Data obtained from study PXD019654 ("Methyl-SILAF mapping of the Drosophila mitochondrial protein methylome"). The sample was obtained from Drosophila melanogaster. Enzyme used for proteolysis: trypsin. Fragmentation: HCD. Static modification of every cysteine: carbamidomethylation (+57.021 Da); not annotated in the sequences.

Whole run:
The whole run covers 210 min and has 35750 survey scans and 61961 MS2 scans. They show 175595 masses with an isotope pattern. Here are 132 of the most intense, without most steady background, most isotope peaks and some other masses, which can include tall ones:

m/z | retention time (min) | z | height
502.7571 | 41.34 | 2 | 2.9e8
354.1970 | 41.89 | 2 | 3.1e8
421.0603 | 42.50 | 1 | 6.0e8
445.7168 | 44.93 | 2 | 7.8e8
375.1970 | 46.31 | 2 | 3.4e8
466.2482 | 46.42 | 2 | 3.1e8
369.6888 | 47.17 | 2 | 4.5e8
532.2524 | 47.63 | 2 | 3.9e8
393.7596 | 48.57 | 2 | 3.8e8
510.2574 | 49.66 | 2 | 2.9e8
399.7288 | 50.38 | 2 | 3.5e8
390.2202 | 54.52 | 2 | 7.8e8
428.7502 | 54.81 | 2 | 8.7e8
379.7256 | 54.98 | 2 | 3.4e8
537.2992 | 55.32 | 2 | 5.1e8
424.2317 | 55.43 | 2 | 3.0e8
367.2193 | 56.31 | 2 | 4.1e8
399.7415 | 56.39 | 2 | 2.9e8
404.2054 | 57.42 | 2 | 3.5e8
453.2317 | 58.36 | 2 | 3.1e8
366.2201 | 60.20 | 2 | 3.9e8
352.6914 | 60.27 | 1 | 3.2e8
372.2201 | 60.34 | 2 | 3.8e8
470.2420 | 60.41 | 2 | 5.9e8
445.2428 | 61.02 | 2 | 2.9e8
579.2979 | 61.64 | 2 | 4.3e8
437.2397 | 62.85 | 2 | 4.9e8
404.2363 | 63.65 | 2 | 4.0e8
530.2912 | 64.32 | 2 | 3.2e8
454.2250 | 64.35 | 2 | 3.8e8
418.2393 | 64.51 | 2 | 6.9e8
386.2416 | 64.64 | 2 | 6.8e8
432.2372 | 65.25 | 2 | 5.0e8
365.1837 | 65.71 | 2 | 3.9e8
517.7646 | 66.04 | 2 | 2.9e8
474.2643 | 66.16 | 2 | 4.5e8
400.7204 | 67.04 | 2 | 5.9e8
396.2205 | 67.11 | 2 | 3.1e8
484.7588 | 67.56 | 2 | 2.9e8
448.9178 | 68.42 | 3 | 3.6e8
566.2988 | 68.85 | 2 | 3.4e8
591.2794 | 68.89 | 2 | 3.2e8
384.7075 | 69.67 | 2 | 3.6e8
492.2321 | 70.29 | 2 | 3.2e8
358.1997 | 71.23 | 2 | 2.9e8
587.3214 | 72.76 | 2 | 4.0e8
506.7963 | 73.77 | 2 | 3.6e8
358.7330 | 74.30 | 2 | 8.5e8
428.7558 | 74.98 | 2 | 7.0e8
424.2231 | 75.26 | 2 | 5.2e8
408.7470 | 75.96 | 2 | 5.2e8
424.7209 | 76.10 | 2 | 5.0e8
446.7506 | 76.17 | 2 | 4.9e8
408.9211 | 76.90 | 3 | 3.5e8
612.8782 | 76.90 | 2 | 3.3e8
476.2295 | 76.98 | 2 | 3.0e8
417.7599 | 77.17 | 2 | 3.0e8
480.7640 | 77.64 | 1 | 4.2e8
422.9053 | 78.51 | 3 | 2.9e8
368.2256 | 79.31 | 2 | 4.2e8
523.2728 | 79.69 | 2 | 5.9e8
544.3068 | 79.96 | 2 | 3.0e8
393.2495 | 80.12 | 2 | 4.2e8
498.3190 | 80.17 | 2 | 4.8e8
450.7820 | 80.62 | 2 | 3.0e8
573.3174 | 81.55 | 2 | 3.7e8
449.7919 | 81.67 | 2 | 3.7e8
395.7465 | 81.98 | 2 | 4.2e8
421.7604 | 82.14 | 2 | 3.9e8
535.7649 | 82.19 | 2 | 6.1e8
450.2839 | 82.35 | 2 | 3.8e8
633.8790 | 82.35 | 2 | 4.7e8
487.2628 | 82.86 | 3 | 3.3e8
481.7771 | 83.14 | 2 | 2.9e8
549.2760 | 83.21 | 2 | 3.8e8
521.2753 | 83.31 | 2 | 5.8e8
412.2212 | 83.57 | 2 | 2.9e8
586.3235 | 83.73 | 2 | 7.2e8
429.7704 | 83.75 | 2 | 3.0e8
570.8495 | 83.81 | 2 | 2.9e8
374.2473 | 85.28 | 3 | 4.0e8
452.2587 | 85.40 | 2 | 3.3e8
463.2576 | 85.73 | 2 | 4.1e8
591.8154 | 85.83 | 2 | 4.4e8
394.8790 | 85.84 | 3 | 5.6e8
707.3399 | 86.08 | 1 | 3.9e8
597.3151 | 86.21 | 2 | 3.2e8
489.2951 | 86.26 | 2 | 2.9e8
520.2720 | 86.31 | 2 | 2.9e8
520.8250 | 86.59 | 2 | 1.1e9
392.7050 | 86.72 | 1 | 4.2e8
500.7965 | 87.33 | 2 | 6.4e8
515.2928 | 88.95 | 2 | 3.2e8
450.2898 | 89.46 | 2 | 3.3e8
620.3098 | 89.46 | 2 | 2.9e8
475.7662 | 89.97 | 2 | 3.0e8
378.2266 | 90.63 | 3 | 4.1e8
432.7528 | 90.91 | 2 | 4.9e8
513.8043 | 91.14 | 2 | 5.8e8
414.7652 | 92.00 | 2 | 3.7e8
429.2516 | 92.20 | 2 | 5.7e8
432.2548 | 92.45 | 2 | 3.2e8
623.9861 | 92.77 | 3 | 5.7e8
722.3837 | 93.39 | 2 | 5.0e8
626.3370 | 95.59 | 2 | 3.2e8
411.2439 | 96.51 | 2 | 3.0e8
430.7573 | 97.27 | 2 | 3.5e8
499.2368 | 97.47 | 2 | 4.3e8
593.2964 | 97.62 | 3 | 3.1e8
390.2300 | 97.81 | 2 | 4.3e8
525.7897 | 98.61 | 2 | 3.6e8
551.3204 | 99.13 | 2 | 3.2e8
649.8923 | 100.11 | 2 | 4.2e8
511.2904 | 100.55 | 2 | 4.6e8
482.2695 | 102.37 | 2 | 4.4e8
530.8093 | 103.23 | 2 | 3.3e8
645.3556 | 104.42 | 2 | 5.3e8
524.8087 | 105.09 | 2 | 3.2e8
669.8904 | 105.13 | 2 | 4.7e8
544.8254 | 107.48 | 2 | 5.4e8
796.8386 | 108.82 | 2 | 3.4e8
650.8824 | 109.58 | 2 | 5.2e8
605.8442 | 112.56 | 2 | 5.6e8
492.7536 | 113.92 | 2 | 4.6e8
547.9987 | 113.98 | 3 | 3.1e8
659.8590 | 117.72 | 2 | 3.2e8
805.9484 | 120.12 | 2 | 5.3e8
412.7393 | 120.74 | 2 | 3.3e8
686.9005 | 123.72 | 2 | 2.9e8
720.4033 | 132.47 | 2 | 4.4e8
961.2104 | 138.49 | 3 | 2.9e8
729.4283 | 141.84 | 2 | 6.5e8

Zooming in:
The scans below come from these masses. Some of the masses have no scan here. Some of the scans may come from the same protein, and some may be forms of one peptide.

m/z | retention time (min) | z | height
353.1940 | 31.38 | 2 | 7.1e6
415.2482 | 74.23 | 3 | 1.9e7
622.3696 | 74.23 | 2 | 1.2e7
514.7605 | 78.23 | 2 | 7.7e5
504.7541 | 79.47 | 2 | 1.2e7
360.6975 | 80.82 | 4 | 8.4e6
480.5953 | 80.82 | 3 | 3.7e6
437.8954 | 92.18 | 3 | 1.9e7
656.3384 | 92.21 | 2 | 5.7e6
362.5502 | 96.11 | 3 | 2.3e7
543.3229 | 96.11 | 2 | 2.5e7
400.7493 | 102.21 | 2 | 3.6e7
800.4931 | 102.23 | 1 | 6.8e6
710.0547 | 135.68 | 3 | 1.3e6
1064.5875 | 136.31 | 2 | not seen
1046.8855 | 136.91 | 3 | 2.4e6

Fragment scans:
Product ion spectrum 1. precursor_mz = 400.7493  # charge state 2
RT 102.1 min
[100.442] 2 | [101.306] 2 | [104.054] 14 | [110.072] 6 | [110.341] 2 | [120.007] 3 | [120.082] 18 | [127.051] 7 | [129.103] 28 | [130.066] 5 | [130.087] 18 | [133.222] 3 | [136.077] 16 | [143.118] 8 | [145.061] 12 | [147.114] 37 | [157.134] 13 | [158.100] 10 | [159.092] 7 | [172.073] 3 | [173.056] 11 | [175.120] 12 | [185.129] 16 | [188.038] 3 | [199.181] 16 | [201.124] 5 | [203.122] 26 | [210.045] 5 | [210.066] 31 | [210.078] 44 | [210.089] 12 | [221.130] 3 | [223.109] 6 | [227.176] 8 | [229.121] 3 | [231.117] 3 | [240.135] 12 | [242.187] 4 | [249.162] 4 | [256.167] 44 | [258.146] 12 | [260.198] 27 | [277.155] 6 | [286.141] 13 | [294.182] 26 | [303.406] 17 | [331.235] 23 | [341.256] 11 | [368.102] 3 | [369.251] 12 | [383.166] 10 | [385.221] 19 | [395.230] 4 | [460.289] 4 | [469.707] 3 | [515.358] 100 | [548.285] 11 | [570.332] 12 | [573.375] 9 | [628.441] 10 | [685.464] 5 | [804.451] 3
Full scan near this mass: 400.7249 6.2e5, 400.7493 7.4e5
Peak assignments: 147.114 y1, 260.198 y2, 331.235 y3, 515.358 y5, 628.441 y6, 685.464 y7, 173.056 b2, 286.141 b3, 129.103 y1-H2O, 130.087 y1-NH3, 242.187 y2-H2O, 145.061 a2, 258.146 a3, 256.167 internal LAA, 369.251 internal ILAA
What it could be:
* DGILAALK 0.99

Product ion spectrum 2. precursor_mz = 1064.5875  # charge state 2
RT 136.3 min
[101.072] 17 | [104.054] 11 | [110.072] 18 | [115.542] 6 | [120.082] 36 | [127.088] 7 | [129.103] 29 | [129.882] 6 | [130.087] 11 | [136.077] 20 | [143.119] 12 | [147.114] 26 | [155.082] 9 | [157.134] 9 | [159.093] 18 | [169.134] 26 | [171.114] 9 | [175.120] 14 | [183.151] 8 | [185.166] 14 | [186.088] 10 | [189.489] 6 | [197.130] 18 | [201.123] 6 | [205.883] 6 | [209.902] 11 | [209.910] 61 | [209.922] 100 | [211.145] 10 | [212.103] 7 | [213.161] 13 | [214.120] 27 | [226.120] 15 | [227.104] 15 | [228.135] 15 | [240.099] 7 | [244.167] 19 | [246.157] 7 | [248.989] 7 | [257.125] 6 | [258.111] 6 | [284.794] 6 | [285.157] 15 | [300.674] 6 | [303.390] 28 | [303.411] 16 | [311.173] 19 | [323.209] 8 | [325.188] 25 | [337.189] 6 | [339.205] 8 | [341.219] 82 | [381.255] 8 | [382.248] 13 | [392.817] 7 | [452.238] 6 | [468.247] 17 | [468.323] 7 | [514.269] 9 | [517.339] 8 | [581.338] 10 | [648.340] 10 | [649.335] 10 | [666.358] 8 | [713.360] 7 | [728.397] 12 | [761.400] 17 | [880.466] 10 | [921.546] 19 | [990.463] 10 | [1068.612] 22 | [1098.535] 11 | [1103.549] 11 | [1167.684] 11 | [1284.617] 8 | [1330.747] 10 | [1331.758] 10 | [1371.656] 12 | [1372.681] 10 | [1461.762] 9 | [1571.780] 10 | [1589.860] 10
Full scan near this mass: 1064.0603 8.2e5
Peak assignments: 147.114 y1, 244.167 y2, 341.219 y3, 921.546 y8, 1068.612 y9, 1167.684 y10, 1330.747 y11, 1589.860 y14, 214.120 b2, 311.173 b3, 666.358 b7, 129.103 y1-H2O, 130.087 y1-NH3, 323.209 y3-H2O, 649.335 b7-NH3, 257.125 internal QGA, 285.157 internal VQG, 325.188 internal PVQ, 339.205 internal PQI, 468.247 internal PQIE, 101.072 imm Q, 104.054 imm M, 120.082 imm F, 136.077 imm Y, 1331.758 y11 13C
What it could be:
* VNPVQGAMYVFPQIEIPPK as its M+1 isotope 0.90

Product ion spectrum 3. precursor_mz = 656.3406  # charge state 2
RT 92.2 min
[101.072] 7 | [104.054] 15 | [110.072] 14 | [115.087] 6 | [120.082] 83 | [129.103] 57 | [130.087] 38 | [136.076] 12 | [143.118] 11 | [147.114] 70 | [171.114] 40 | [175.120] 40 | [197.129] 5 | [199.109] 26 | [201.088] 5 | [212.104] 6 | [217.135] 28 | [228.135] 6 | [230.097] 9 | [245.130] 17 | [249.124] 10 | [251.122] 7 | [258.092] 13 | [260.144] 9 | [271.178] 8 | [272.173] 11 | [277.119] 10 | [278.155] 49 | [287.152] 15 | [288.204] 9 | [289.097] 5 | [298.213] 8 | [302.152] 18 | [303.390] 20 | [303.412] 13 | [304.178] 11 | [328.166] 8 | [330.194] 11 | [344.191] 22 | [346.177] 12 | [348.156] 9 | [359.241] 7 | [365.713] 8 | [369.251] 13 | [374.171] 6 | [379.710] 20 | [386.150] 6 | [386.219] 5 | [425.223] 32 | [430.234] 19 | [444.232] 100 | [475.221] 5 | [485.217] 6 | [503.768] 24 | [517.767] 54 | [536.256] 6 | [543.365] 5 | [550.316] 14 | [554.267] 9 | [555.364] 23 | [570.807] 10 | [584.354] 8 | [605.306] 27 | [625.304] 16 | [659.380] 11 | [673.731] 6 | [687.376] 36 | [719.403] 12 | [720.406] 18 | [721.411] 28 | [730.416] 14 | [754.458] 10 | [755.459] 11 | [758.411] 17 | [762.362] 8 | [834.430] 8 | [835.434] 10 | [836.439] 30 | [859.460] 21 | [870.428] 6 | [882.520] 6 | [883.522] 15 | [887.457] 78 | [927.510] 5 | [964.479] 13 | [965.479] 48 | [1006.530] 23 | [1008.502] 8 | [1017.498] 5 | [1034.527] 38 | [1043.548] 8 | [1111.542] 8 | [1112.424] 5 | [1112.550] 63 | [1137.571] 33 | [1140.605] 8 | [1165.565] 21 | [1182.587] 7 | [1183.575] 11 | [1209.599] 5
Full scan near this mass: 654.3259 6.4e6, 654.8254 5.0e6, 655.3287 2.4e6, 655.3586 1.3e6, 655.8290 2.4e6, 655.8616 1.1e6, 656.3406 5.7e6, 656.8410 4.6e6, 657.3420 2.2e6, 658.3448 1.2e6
Peak assignments: 147.114 y1, 278.155 y2, 425.223 y3, 554.267 y4, 625.304 y5, 762.362 y6, 1008.502 y8, 304.178 b2, 550.316 b4, 687.376 b5, 344.191 b5++, 758.411 b6, 379.710 b6++, 887.457 b7, 444.232 b7++, 1034.527 b8, 517.767 b8++, 1165.565 b9, 129.103 y1-H2O, 130.087 y1-NH3, 260.144 y2-H2O, 536.256 y4-H2O, 287.152 b2-NH3, 386.219 b3-NH3, 870.428 b7-NH3, 1017.498 b8-NH3, 659.380 a5, 730.416 a6, 859.460 a7, 1006.530 a8, 1137.571 a9, 201.088 internal AE, 249.124 internal EF-CO, 277.119 internal EF, 348.156 internal AEF, 485.217 internal FHAE, 104.054 imm M, 110.072 imm H, 120.082 imm F
What it could be:
* FRVFHAEFMK 0.99

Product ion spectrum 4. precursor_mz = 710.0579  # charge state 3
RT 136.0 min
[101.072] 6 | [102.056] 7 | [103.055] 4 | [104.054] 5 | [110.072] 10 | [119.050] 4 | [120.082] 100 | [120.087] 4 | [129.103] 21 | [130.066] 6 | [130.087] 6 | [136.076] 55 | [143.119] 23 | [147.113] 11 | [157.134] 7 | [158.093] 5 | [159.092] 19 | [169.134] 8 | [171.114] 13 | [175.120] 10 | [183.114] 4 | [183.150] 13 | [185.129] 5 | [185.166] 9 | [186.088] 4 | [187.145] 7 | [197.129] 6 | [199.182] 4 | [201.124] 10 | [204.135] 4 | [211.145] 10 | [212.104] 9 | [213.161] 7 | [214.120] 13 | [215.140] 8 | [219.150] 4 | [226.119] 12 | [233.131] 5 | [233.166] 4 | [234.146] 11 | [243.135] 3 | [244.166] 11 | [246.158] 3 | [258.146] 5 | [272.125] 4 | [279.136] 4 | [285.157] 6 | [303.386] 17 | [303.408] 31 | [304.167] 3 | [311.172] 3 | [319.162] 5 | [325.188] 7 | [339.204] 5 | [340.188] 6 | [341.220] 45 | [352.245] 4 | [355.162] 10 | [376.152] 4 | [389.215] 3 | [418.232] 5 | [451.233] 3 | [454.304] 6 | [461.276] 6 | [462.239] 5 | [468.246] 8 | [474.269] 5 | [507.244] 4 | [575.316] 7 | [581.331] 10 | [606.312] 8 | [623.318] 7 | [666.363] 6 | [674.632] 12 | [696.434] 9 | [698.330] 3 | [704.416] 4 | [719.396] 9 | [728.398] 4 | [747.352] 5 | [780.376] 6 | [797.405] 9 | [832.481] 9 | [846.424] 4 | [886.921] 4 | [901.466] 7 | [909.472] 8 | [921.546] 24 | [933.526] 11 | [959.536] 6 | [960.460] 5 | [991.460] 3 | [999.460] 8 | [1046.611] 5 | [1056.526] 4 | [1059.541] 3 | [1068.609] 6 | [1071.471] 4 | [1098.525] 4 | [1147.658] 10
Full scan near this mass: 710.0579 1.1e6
Peak assignments: 147.113 y1, 244.166 y2, 341.220 y3, 171.114 y3++, 454.304 y4, 696.434 y6, 921.546 y8, 461.276 y8++, 1068.609 y9, 214.120 b2, 311.172 b3, 666.363 b7, 797.405 b8, 960.460 b9, 1059.541 b10, 129.103 y1-H2O, 130.087 y1-NH3, 780.376 b8-NH3, 285.157 internal VQG, 325.188 internal PVQ, 339.204 internal PQI, 340.188 internal EIP, 468.246 internal PQIE, 581.331 internal PQIEI, 101.072 imm Q, 102.056 imm E, 104.054 imm M, 120.082 imm F, 136.076 imm Y
What it could be:
* VNPVQGAMYVFPQIEIPPK as its M+1 isotope 0.90

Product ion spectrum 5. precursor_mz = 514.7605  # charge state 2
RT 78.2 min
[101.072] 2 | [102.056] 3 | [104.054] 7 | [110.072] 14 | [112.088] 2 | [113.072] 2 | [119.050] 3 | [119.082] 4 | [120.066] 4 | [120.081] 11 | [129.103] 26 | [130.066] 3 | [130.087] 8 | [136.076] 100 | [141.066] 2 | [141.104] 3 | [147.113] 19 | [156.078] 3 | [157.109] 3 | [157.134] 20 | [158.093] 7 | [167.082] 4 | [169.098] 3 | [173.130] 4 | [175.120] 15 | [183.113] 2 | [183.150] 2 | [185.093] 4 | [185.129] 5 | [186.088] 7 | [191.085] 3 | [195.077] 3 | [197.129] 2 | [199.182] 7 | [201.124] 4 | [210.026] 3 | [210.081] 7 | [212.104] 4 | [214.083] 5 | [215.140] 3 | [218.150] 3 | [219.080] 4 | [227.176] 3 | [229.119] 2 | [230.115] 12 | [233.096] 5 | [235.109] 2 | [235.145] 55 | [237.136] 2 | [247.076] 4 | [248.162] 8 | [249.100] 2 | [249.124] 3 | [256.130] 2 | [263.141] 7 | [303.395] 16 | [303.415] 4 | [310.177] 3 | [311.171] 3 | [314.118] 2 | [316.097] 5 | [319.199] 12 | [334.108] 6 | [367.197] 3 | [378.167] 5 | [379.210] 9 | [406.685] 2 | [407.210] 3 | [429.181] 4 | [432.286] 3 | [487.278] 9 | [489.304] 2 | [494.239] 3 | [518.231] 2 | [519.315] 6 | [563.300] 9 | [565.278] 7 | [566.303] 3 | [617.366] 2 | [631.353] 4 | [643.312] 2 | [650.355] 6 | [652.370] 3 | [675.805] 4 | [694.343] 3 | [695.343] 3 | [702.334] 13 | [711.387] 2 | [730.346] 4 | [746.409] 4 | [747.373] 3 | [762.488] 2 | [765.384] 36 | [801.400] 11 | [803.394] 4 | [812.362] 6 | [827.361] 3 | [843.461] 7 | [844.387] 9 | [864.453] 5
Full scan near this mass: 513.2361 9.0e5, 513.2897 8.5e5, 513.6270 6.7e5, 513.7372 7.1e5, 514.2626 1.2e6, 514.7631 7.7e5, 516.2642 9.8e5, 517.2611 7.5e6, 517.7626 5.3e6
Peak assignments: 147.113 y1, 248.162 y2, 319.199 y3, 432.286 y4, 519.315 y5, 650.355 y6, 765.384 y7, 864.453 y8, 263.141 b2, 378.167 b3, 129.103 y1-H2O, 130.087 y1-NH3, 747.373 y7-H2O, 235.145 a2, 316.097 internal DMS-H2O, 334.108 internal DMS, 104.054 imm M, 136.076 imm Y
What it could be:
* YVDMSIATK as its M+1 isotope 0.90
Likely co-fragmented peptide: ALNSFEGYK, 2+, precursor 514.76. Ions: 185.129 b2, 310.177 y2, 367.197 y3, 643.312 y5, 730.346 y6, 844.387 y7

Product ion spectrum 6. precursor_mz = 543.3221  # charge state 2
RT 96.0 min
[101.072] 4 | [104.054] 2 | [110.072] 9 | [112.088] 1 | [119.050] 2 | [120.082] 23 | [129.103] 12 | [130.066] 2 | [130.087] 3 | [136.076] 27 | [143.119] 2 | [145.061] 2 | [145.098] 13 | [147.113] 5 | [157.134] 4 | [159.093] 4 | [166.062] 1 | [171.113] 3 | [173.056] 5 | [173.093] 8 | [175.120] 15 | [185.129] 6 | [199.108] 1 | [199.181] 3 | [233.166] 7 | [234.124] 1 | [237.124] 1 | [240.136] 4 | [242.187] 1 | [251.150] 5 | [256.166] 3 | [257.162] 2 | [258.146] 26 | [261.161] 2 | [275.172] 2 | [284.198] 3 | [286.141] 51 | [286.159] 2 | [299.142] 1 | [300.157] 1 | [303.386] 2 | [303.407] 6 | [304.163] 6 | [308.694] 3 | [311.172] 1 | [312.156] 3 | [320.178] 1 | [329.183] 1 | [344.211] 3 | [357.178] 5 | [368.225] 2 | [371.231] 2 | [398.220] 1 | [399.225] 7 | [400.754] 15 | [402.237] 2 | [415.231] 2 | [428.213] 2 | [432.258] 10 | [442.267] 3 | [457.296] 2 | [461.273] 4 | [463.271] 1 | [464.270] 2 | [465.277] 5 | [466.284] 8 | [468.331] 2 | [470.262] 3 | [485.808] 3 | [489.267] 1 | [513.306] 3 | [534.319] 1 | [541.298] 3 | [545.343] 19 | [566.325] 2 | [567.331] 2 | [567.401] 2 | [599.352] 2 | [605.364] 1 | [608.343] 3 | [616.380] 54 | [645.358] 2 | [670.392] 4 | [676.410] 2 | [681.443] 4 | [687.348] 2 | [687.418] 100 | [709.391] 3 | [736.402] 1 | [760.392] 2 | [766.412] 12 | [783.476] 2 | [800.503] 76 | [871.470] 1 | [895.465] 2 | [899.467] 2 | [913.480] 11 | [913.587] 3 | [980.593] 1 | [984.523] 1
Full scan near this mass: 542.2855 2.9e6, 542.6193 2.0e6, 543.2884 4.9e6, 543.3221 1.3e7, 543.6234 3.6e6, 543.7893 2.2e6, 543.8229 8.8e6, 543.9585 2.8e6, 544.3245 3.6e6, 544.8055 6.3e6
Against scan 1, the neutral mass is about 285.15 Da heavier. Shared peaks include that scan's b2 and b3. Moved by the same mass: scan 1's y1 to 432.258 (y3 here), y2 to 545.343 (y4 here), y3 to 616.380 (y5 here), y5 to 800.503 (y7 here), y6 to 913.587 (y8 here).
Peak assignments: 175.120 y1, 304.163 y2, 432.258 y3, 545.343 y4, 616.380 y5, 308.694 y5++, 687.418 y6, 344.211 y6++, 800.503 y7, 400.754 y7++, 913.587 y8, 457.296 y8++, 485.808 y9++, 173.056 b2, 286.141 b3, 399.225 b4, 470.262 b5, 541.298 b6, 415.231 y3-NH3, 599.352 y5-NH3, 670.392 y6-NH3, 783.476 y7-NH3, 145.061 a2, 258.146 a3, 371.231 a4, 442.267 a5, 513.306 a6, 534.319 precursor-H2O++, 143.119 internal GI-CO, 157.134 internal LA-CO, 171.113 internal GI, 185.129 internal LA, 242.187 internal LK, 256.166 internal LAA, 284.198 internal GIL, 112.088 imm R-NH3
What it could be:
* DGILAALKER 0.99
Likely co-fragmented peptide: RVVIVNWDGVSPSAK, 3+, precursor 542.97. Ions: 147.113 y1, 402.237 y4, 468.331 b4, 489.267 y5, 567.401 b5, 645.358 y7, 681.443 b6, 760.392 y8

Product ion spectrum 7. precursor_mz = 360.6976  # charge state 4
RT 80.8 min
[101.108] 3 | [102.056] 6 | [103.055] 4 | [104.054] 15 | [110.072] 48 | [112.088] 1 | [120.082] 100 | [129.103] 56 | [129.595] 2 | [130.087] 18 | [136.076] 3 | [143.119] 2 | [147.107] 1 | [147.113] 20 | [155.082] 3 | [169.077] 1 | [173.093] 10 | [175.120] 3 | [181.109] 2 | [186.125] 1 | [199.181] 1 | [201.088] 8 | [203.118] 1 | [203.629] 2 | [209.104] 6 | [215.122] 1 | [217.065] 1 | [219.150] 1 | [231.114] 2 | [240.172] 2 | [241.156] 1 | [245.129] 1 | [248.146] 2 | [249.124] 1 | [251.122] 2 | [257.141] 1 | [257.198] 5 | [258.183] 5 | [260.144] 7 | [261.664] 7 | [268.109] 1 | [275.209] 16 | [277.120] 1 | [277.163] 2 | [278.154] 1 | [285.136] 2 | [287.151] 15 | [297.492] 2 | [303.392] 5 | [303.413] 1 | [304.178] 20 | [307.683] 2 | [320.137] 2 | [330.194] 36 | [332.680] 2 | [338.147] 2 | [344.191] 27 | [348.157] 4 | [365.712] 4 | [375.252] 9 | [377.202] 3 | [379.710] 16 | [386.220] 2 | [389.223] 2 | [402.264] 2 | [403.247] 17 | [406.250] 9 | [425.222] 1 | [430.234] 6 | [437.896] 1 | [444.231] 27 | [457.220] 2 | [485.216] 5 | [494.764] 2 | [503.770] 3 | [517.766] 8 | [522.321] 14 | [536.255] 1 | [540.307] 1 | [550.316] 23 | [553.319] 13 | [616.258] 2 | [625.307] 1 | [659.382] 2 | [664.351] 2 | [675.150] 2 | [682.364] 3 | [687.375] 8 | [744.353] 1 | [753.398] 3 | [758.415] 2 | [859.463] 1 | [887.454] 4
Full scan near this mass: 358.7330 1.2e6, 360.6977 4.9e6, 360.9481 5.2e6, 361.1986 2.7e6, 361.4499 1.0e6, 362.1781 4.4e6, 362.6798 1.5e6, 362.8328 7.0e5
Relative to scan 3, the neutral mass is about 128.09 Da heavier. The peaks in common include that scan's b5, b5++, b6, b6++, b7, b7++, b8++ and y1. Shifted by that mass: scan 3's y2 to 406.250 (y3 here), y3 to 553.319 (y4 here), y4 to 682.364 (y5 here), y5 to 753.398 (y6 here).
Peak assignments: 147.113 y1, 275.209 y2, 406.250 y3, 203.629 y3++, 553.319 y4, 277.163 y4++, 682.364 y5, 753.398 y6, 377.202 y6++, 297.492 y7+++, 304.178 b2, 403.247 b3, 550.316 b4, 687.375 b5, 344.191 b5++, 758.415 b6, 379.710 b6++, 887.454 b7, 444.231 b7++, 517.766 b8++, 129.103 y1-H2O, 130.087 y1-NH3, 257.198 y2-H2O, 258.183 y2-NH3, 129.595 y2-NH3++, 389.223 y3-NH3, 664.351 y5-H2O, 332.680 y5-H2O++, 287.151 b2-NH3, 386.220 b3-NH3, 375.252 a3, 522.321 a4, 659.382 a5, 859.463 a7, 173.093 internal AE-CO, 181.109 internal HA-CO, 201.088 internal AE, 209.104 internal HA, 249.124 internal EF-CO, 257.141 internal FH-CO, 260.144 internal MK, 277.120 internal EF, 285.136 internal FH, 320.137 internal HAE-H2O, 338.147 internal HAE, 348.157 internal AEF, 485.216 internal FHAE, 536.255 internal EFMK, 540.307 internal RVFH, 101.108 imm K, 102.056 imm E, 104.054 imm M, 110.072 imm H, 112.088 imm R-NH3, 120.082 imm F
What it could be:
* FRVFHAEFMKK 0.99

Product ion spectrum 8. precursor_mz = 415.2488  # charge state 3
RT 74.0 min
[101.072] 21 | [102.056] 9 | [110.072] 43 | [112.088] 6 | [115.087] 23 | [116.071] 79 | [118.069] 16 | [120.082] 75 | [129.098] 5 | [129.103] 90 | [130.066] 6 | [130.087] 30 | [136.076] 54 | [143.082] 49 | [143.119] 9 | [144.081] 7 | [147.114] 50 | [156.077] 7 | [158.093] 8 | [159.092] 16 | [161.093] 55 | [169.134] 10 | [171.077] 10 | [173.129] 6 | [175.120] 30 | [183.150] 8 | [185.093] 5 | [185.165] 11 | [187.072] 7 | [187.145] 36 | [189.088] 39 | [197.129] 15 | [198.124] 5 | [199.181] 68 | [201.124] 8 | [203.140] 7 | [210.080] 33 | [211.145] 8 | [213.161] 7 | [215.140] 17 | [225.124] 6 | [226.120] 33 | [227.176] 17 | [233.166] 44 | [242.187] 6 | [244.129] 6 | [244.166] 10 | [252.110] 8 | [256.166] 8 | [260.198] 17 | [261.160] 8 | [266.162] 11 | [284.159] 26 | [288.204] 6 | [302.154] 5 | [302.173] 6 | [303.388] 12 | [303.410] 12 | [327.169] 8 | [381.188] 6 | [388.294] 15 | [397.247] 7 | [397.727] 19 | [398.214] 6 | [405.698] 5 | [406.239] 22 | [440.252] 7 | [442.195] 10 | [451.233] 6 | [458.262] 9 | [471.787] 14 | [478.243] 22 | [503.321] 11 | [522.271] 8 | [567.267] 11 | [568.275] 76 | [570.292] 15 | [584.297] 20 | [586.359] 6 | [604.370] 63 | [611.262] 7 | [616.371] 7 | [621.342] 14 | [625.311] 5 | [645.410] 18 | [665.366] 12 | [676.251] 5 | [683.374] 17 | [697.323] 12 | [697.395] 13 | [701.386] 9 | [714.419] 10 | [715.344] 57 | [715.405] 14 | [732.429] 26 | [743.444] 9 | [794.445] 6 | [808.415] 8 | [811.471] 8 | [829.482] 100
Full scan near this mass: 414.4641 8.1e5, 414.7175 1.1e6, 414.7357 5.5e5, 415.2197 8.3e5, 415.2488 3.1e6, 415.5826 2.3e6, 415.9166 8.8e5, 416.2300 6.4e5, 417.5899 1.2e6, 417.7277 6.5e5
Peak assignments: 147.114 y1, 260.198 y2, 388.294 y3, 503.321 y4, 604.370 y5, 732.429 y6, 829.482 y7, 471.787 y8++, 189.088 b2, 302.173 b3, 129.103 y1-H2O, 130.087 y1-NH3, 242.187 y2-H2O, 586.359 y5-H2O, 714.419 y6-H2O, 715.405 y6-NH3, 811.471 y7-H2O, 406.239 y7-H2O++, 171.077 b2-H2O, 284.159 b3-H2O, 397.247 b4-H2O, 161.093 a2, 327.169 internal PQT, 440.252 internal LPQT, 442.195 internal PQTD, 458.262 internal TDKL, 570.292 internal PQTDK, 683.374 internal PQTDKL, 101.072 imm Q
What it could be:
* STILPQTDKLK 0.99

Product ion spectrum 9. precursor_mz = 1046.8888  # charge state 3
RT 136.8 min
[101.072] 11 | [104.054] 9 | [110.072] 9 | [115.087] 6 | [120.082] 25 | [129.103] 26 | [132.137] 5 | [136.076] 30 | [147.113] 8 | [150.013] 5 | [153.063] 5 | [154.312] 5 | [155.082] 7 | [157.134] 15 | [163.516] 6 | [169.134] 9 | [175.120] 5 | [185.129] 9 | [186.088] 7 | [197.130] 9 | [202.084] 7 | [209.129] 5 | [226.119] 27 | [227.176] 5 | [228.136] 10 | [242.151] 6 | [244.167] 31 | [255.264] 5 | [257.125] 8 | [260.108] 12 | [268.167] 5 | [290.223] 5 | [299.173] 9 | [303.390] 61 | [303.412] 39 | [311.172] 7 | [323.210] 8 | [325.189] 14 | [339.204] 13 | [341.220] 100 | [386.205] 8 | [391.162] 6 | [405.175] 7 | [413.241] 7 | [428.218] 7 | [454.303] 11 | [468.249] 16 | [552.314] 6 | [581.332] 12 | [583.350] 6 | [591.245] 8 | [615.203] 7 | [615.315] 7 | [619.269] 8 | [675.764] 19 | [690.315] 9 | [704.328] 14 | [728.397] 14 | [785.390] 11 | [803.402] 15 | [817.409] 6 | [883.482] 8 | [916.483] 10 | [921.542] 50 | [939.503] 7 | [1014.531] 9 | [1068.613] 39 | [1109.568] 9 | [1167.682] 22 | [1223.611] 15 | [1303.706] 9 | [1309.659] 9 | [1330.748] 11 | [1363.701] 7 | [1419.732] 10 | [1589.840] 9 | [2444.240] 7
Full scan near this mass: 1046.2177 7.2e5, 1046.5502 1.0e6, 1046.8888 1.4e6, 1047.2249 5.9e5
Peak assignments: 147.113 y1, 244.167 y2, 341.220 y3, 454.303 y4, 583.350 y5, 921.542 y8, 1068.613 y9, 1167.682 y10, 1330.748 y11, 1589.840 y14, 1014.531 y18++, 185.129 b2, 299.173 b3, 386.205 b4, 1109.568 b10, 1223.611 b11, 1419.732 b13, 129.103 y1-H2O, 323.210 y3-H2O, 157.134 a2, 169.134 internal PV-CO, 186.088 internal QG, 197.130 internal PV, 202.084 internal NS, 226.119 internal PQ, 228.136 internal LN, 242.151 internal QI, 257.125 internal QGA, 260.108 internal GAM, 311.172 internal VNP, 325.189 internal PVQ, 339.204 internal PQI, 468.249 internal PQIE, 581.332 internal PQIEI, 101.072 imm Q, 104.054 imm M, 120.082 imm F, 136.076 imm Y
What it could be:
* ALNSFEGYKVNPVQGAMYVFPQIEIPPK as its M+2 isotope 0.95

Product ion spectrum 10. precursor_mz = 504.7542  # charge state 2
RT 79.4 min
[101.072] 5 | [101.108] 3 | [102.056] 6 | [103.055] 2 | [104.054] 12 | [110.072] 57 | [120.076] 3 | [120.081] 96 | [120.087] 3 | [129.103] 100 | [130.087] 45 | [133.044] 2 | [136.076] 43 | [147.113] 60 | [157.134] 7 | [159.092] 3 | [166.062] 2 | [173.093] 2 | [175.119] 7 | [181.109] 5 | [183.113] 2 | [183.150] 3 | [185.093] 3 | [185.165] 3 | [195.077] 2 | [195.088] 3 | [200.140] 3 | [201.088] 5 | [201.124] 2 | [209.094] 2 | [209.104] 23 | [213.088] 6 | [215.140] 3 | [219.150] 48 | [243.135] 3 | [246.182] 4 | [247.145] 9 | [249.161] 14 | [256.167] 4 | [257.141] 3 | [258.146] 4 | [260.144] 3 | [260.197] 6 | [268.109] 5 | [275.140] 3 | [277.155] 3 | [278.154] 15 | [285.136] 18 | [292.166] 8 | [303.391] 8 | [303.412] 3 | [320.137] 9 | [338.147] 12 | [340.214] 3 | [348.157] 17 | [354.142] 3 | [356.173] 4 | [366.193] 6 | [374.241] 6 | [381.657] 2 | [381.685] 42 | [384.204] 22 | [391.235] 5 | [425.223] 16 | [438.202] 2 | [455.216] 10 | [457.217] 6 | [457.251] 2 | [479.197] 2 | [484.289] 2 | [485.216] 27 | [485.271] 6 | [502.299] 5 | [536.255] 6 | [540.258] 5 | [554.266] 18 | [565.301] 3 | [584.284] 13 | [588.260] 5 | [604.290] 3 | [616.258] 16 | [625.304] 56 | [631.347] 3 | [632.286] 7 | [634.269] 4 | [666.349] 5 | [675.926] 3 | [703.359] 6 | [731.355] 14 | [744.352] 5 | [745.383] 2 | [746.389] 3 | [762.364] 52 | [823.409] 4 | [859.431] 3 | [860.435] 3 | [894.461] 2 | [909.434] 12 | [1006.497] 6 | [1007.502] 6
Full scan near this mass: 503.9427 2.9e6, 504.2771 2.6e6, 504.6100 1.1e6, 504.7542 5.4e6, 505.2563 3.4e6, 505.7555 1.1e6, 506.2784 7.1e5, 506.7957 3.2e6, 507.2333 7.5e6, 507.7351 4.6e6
Against scan 3, this peptide measures about 303.17 Da lighter. The peaks in common include that scan's y1, y2, y3, y4, y5 and y6. Shifted by that mass: scan 3's b4 to 247.145 (b2 here), b5 to 384.204 (b3 here), b7 to 584.284 (b5 here), b8 to 731.355 (b6 here).
Peak assignments: 147.113 y1, 278.154 y2, 425.223 y3, 554.266 y4, 625.304 y5, 762.364 y6, 381.685 y6++, 909.434 y7, 455.216 y7++, 247.145 b2, 384.204 b3, 584.284 b5, 731.355 b6, 129.103 y1-H2O, 130.087 y1-NH3, 260.144 y2-H2O, 536.255 y4-H2O, 744.352 y6-H2O, 366.193 b3-H2O, 219.150 a2, 703.359 a6, 173.093 internal AE-CO, 181.109 internal HA-CO, 201.088 internal AE, 209.104 internal HA, 257.141 internal FH-CO, 285.136 internal FH, 320.137 internal HAE-H2O, 338.147 internal HAE, 348.157 internal AEF, 356.173 internal FHA, 479.197 internal AEFM, 485.216 internal FHAE, 101.108 imm K, 102.056 imm E, 104.054 imm M, 110.072 imm H, 120.081 imm F
What it could be:
* VFHAEFMK 0.99
Likely co-fragmented peptide: LYKVFNNEQNLK, 3+, precursor 503.94. Ions: 260.197 y2, 277.155 b2, 374.241 y3, 502.299 y4, 631.347 y5, 745.383 y6, 859.431 y7, 1006.497 y8

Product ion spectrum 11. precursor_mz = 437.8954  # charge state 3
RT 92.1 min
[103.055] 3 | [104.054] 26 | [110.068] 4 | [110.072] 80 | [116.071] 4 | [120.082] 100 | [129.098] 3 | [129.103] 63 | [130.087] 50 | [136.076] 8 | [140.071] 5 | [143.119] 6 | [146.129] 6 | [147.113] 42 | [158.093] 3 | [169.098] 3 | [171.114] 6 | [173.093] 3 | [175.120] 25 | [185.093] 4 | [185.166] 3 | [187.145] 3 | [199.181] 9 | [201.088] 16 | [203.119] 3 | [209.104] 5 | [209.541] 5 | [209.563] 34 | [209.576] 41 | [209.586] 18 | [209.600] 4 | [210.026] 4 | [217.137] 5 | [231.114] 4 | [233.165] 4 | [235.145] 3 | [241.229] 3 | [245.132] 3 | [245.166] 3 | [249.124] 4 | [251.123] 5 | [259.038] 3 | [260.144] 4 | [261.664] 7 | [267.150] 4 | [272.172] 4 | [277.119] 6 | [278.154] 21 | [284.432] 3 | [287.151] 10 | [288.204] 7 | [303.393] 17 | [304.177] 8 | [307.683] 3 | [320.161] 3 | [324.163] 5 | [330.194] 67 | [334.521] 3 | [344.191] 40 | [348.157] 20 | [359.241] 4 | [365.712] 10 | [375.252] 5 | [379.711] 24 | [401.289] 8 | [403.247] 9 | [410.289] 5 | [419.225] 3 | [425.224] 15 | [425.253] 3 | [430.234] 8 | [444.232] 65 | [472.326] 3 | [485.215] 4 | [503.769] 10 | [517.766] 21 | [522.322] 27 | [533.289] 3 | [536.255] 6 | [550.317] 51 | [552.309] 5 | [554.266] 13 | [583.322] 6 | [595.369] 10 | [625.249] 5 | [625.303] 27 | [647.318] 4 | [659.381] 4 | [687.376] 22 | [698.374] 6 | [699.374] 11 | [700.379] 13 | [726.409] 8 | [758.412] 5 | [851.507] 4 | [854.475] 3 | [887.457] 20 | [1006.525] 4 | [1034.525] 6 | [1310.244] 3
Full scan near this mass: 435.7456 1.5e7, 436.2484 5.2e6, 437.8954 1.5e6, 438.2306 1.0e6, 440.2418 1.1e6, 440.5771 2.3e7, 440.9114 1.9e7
Same neutral mass as scan 3, at another charge and at about the same time. Recurring here: that scan's b7++, b8, b8++, y1, y2, y3, y4 and y5.
Peak assignments: 147.113 y1, 278.154 y2, 425.224 y3, 554.266 y4, 625.303 y5, 304.177 b2, 403.247 b3, 550.317 b4, 687.376 b5, 344.191 b5++, 758.412 b6, 379.711 b6++, 887.457 b7, 444.232 b7++, 1034.525 b8, 517.766 b8++, 129.103 y1-H2O, 130.087 y1-NH3, 260.144 y2-H2O, 536.255 y4-H2O, 287.151 b2-NH3, 533.289 b4-NH3, 267.150 b4-NH3++, 375.252 a3, 522.322 a4, 659.381 a5, 1006.525 a8, 173.093 internal AE-CO, 201.088 internal AE, 209.104 internal HA, 249.124 internal EF-CO, 277.119 internal EF, 348.157 internal AEF, 485.215 internal FHAE, 104.054 imm M, 110.072 imm H, 120.082 imm F
What it could be:
* FRVFHAEFMK 0.99

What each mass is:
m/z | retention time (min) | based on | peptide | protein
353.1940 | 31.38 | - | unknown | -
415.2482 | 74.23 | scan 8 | STILPQTDKLK | Alat
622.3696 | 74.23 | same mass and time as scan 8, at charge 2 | STILPQTDKLK | Alat
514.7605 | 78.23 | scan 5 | YVDMSIATK as its M+1 isotope | ATPsynO
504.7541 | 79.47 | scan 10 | VFHAEFMK | Alat
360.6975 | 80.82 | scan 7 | FRVFHAEFMKK | Alat
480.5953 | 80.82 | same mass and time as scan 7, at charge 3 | FRVFHAEFMKK | Alat
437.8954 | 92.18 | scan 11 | FRVFHAEFMK | Alat
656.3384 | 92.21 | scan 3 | FRVFHAEFMK | Alat
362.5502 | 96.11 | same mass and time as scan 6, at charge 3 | DGILAALKER | Alat
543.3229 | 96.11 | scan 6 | DGILAALKER | Alat
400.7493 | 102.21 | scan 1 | DGILAALK | Alat
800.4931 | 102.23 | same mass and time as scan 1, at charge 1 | DGILAALK | Alat
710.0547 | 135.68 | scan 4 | VNPVQGAMYVFPQIEIPPK as its M+1 isotope | Alat
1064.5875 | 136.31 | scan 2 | VNPVQGAMYVFPQIEIPPK as its M+1 isotope | Alat
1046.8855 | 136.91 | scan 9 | ALNSFEGYKVNPVQGAMYVFPQIEIPPK as its M+2 isotope | Alat

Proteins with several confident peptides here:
- Scans 1, 2, 3, 4, 6, 7, 8, 9, 10 and 11: 8 peptides of alanine transaminase (Alat, Q9VYD9). These scans cover residues 459-468, 475-502, 547-557 and 563-573 of its 575 residues.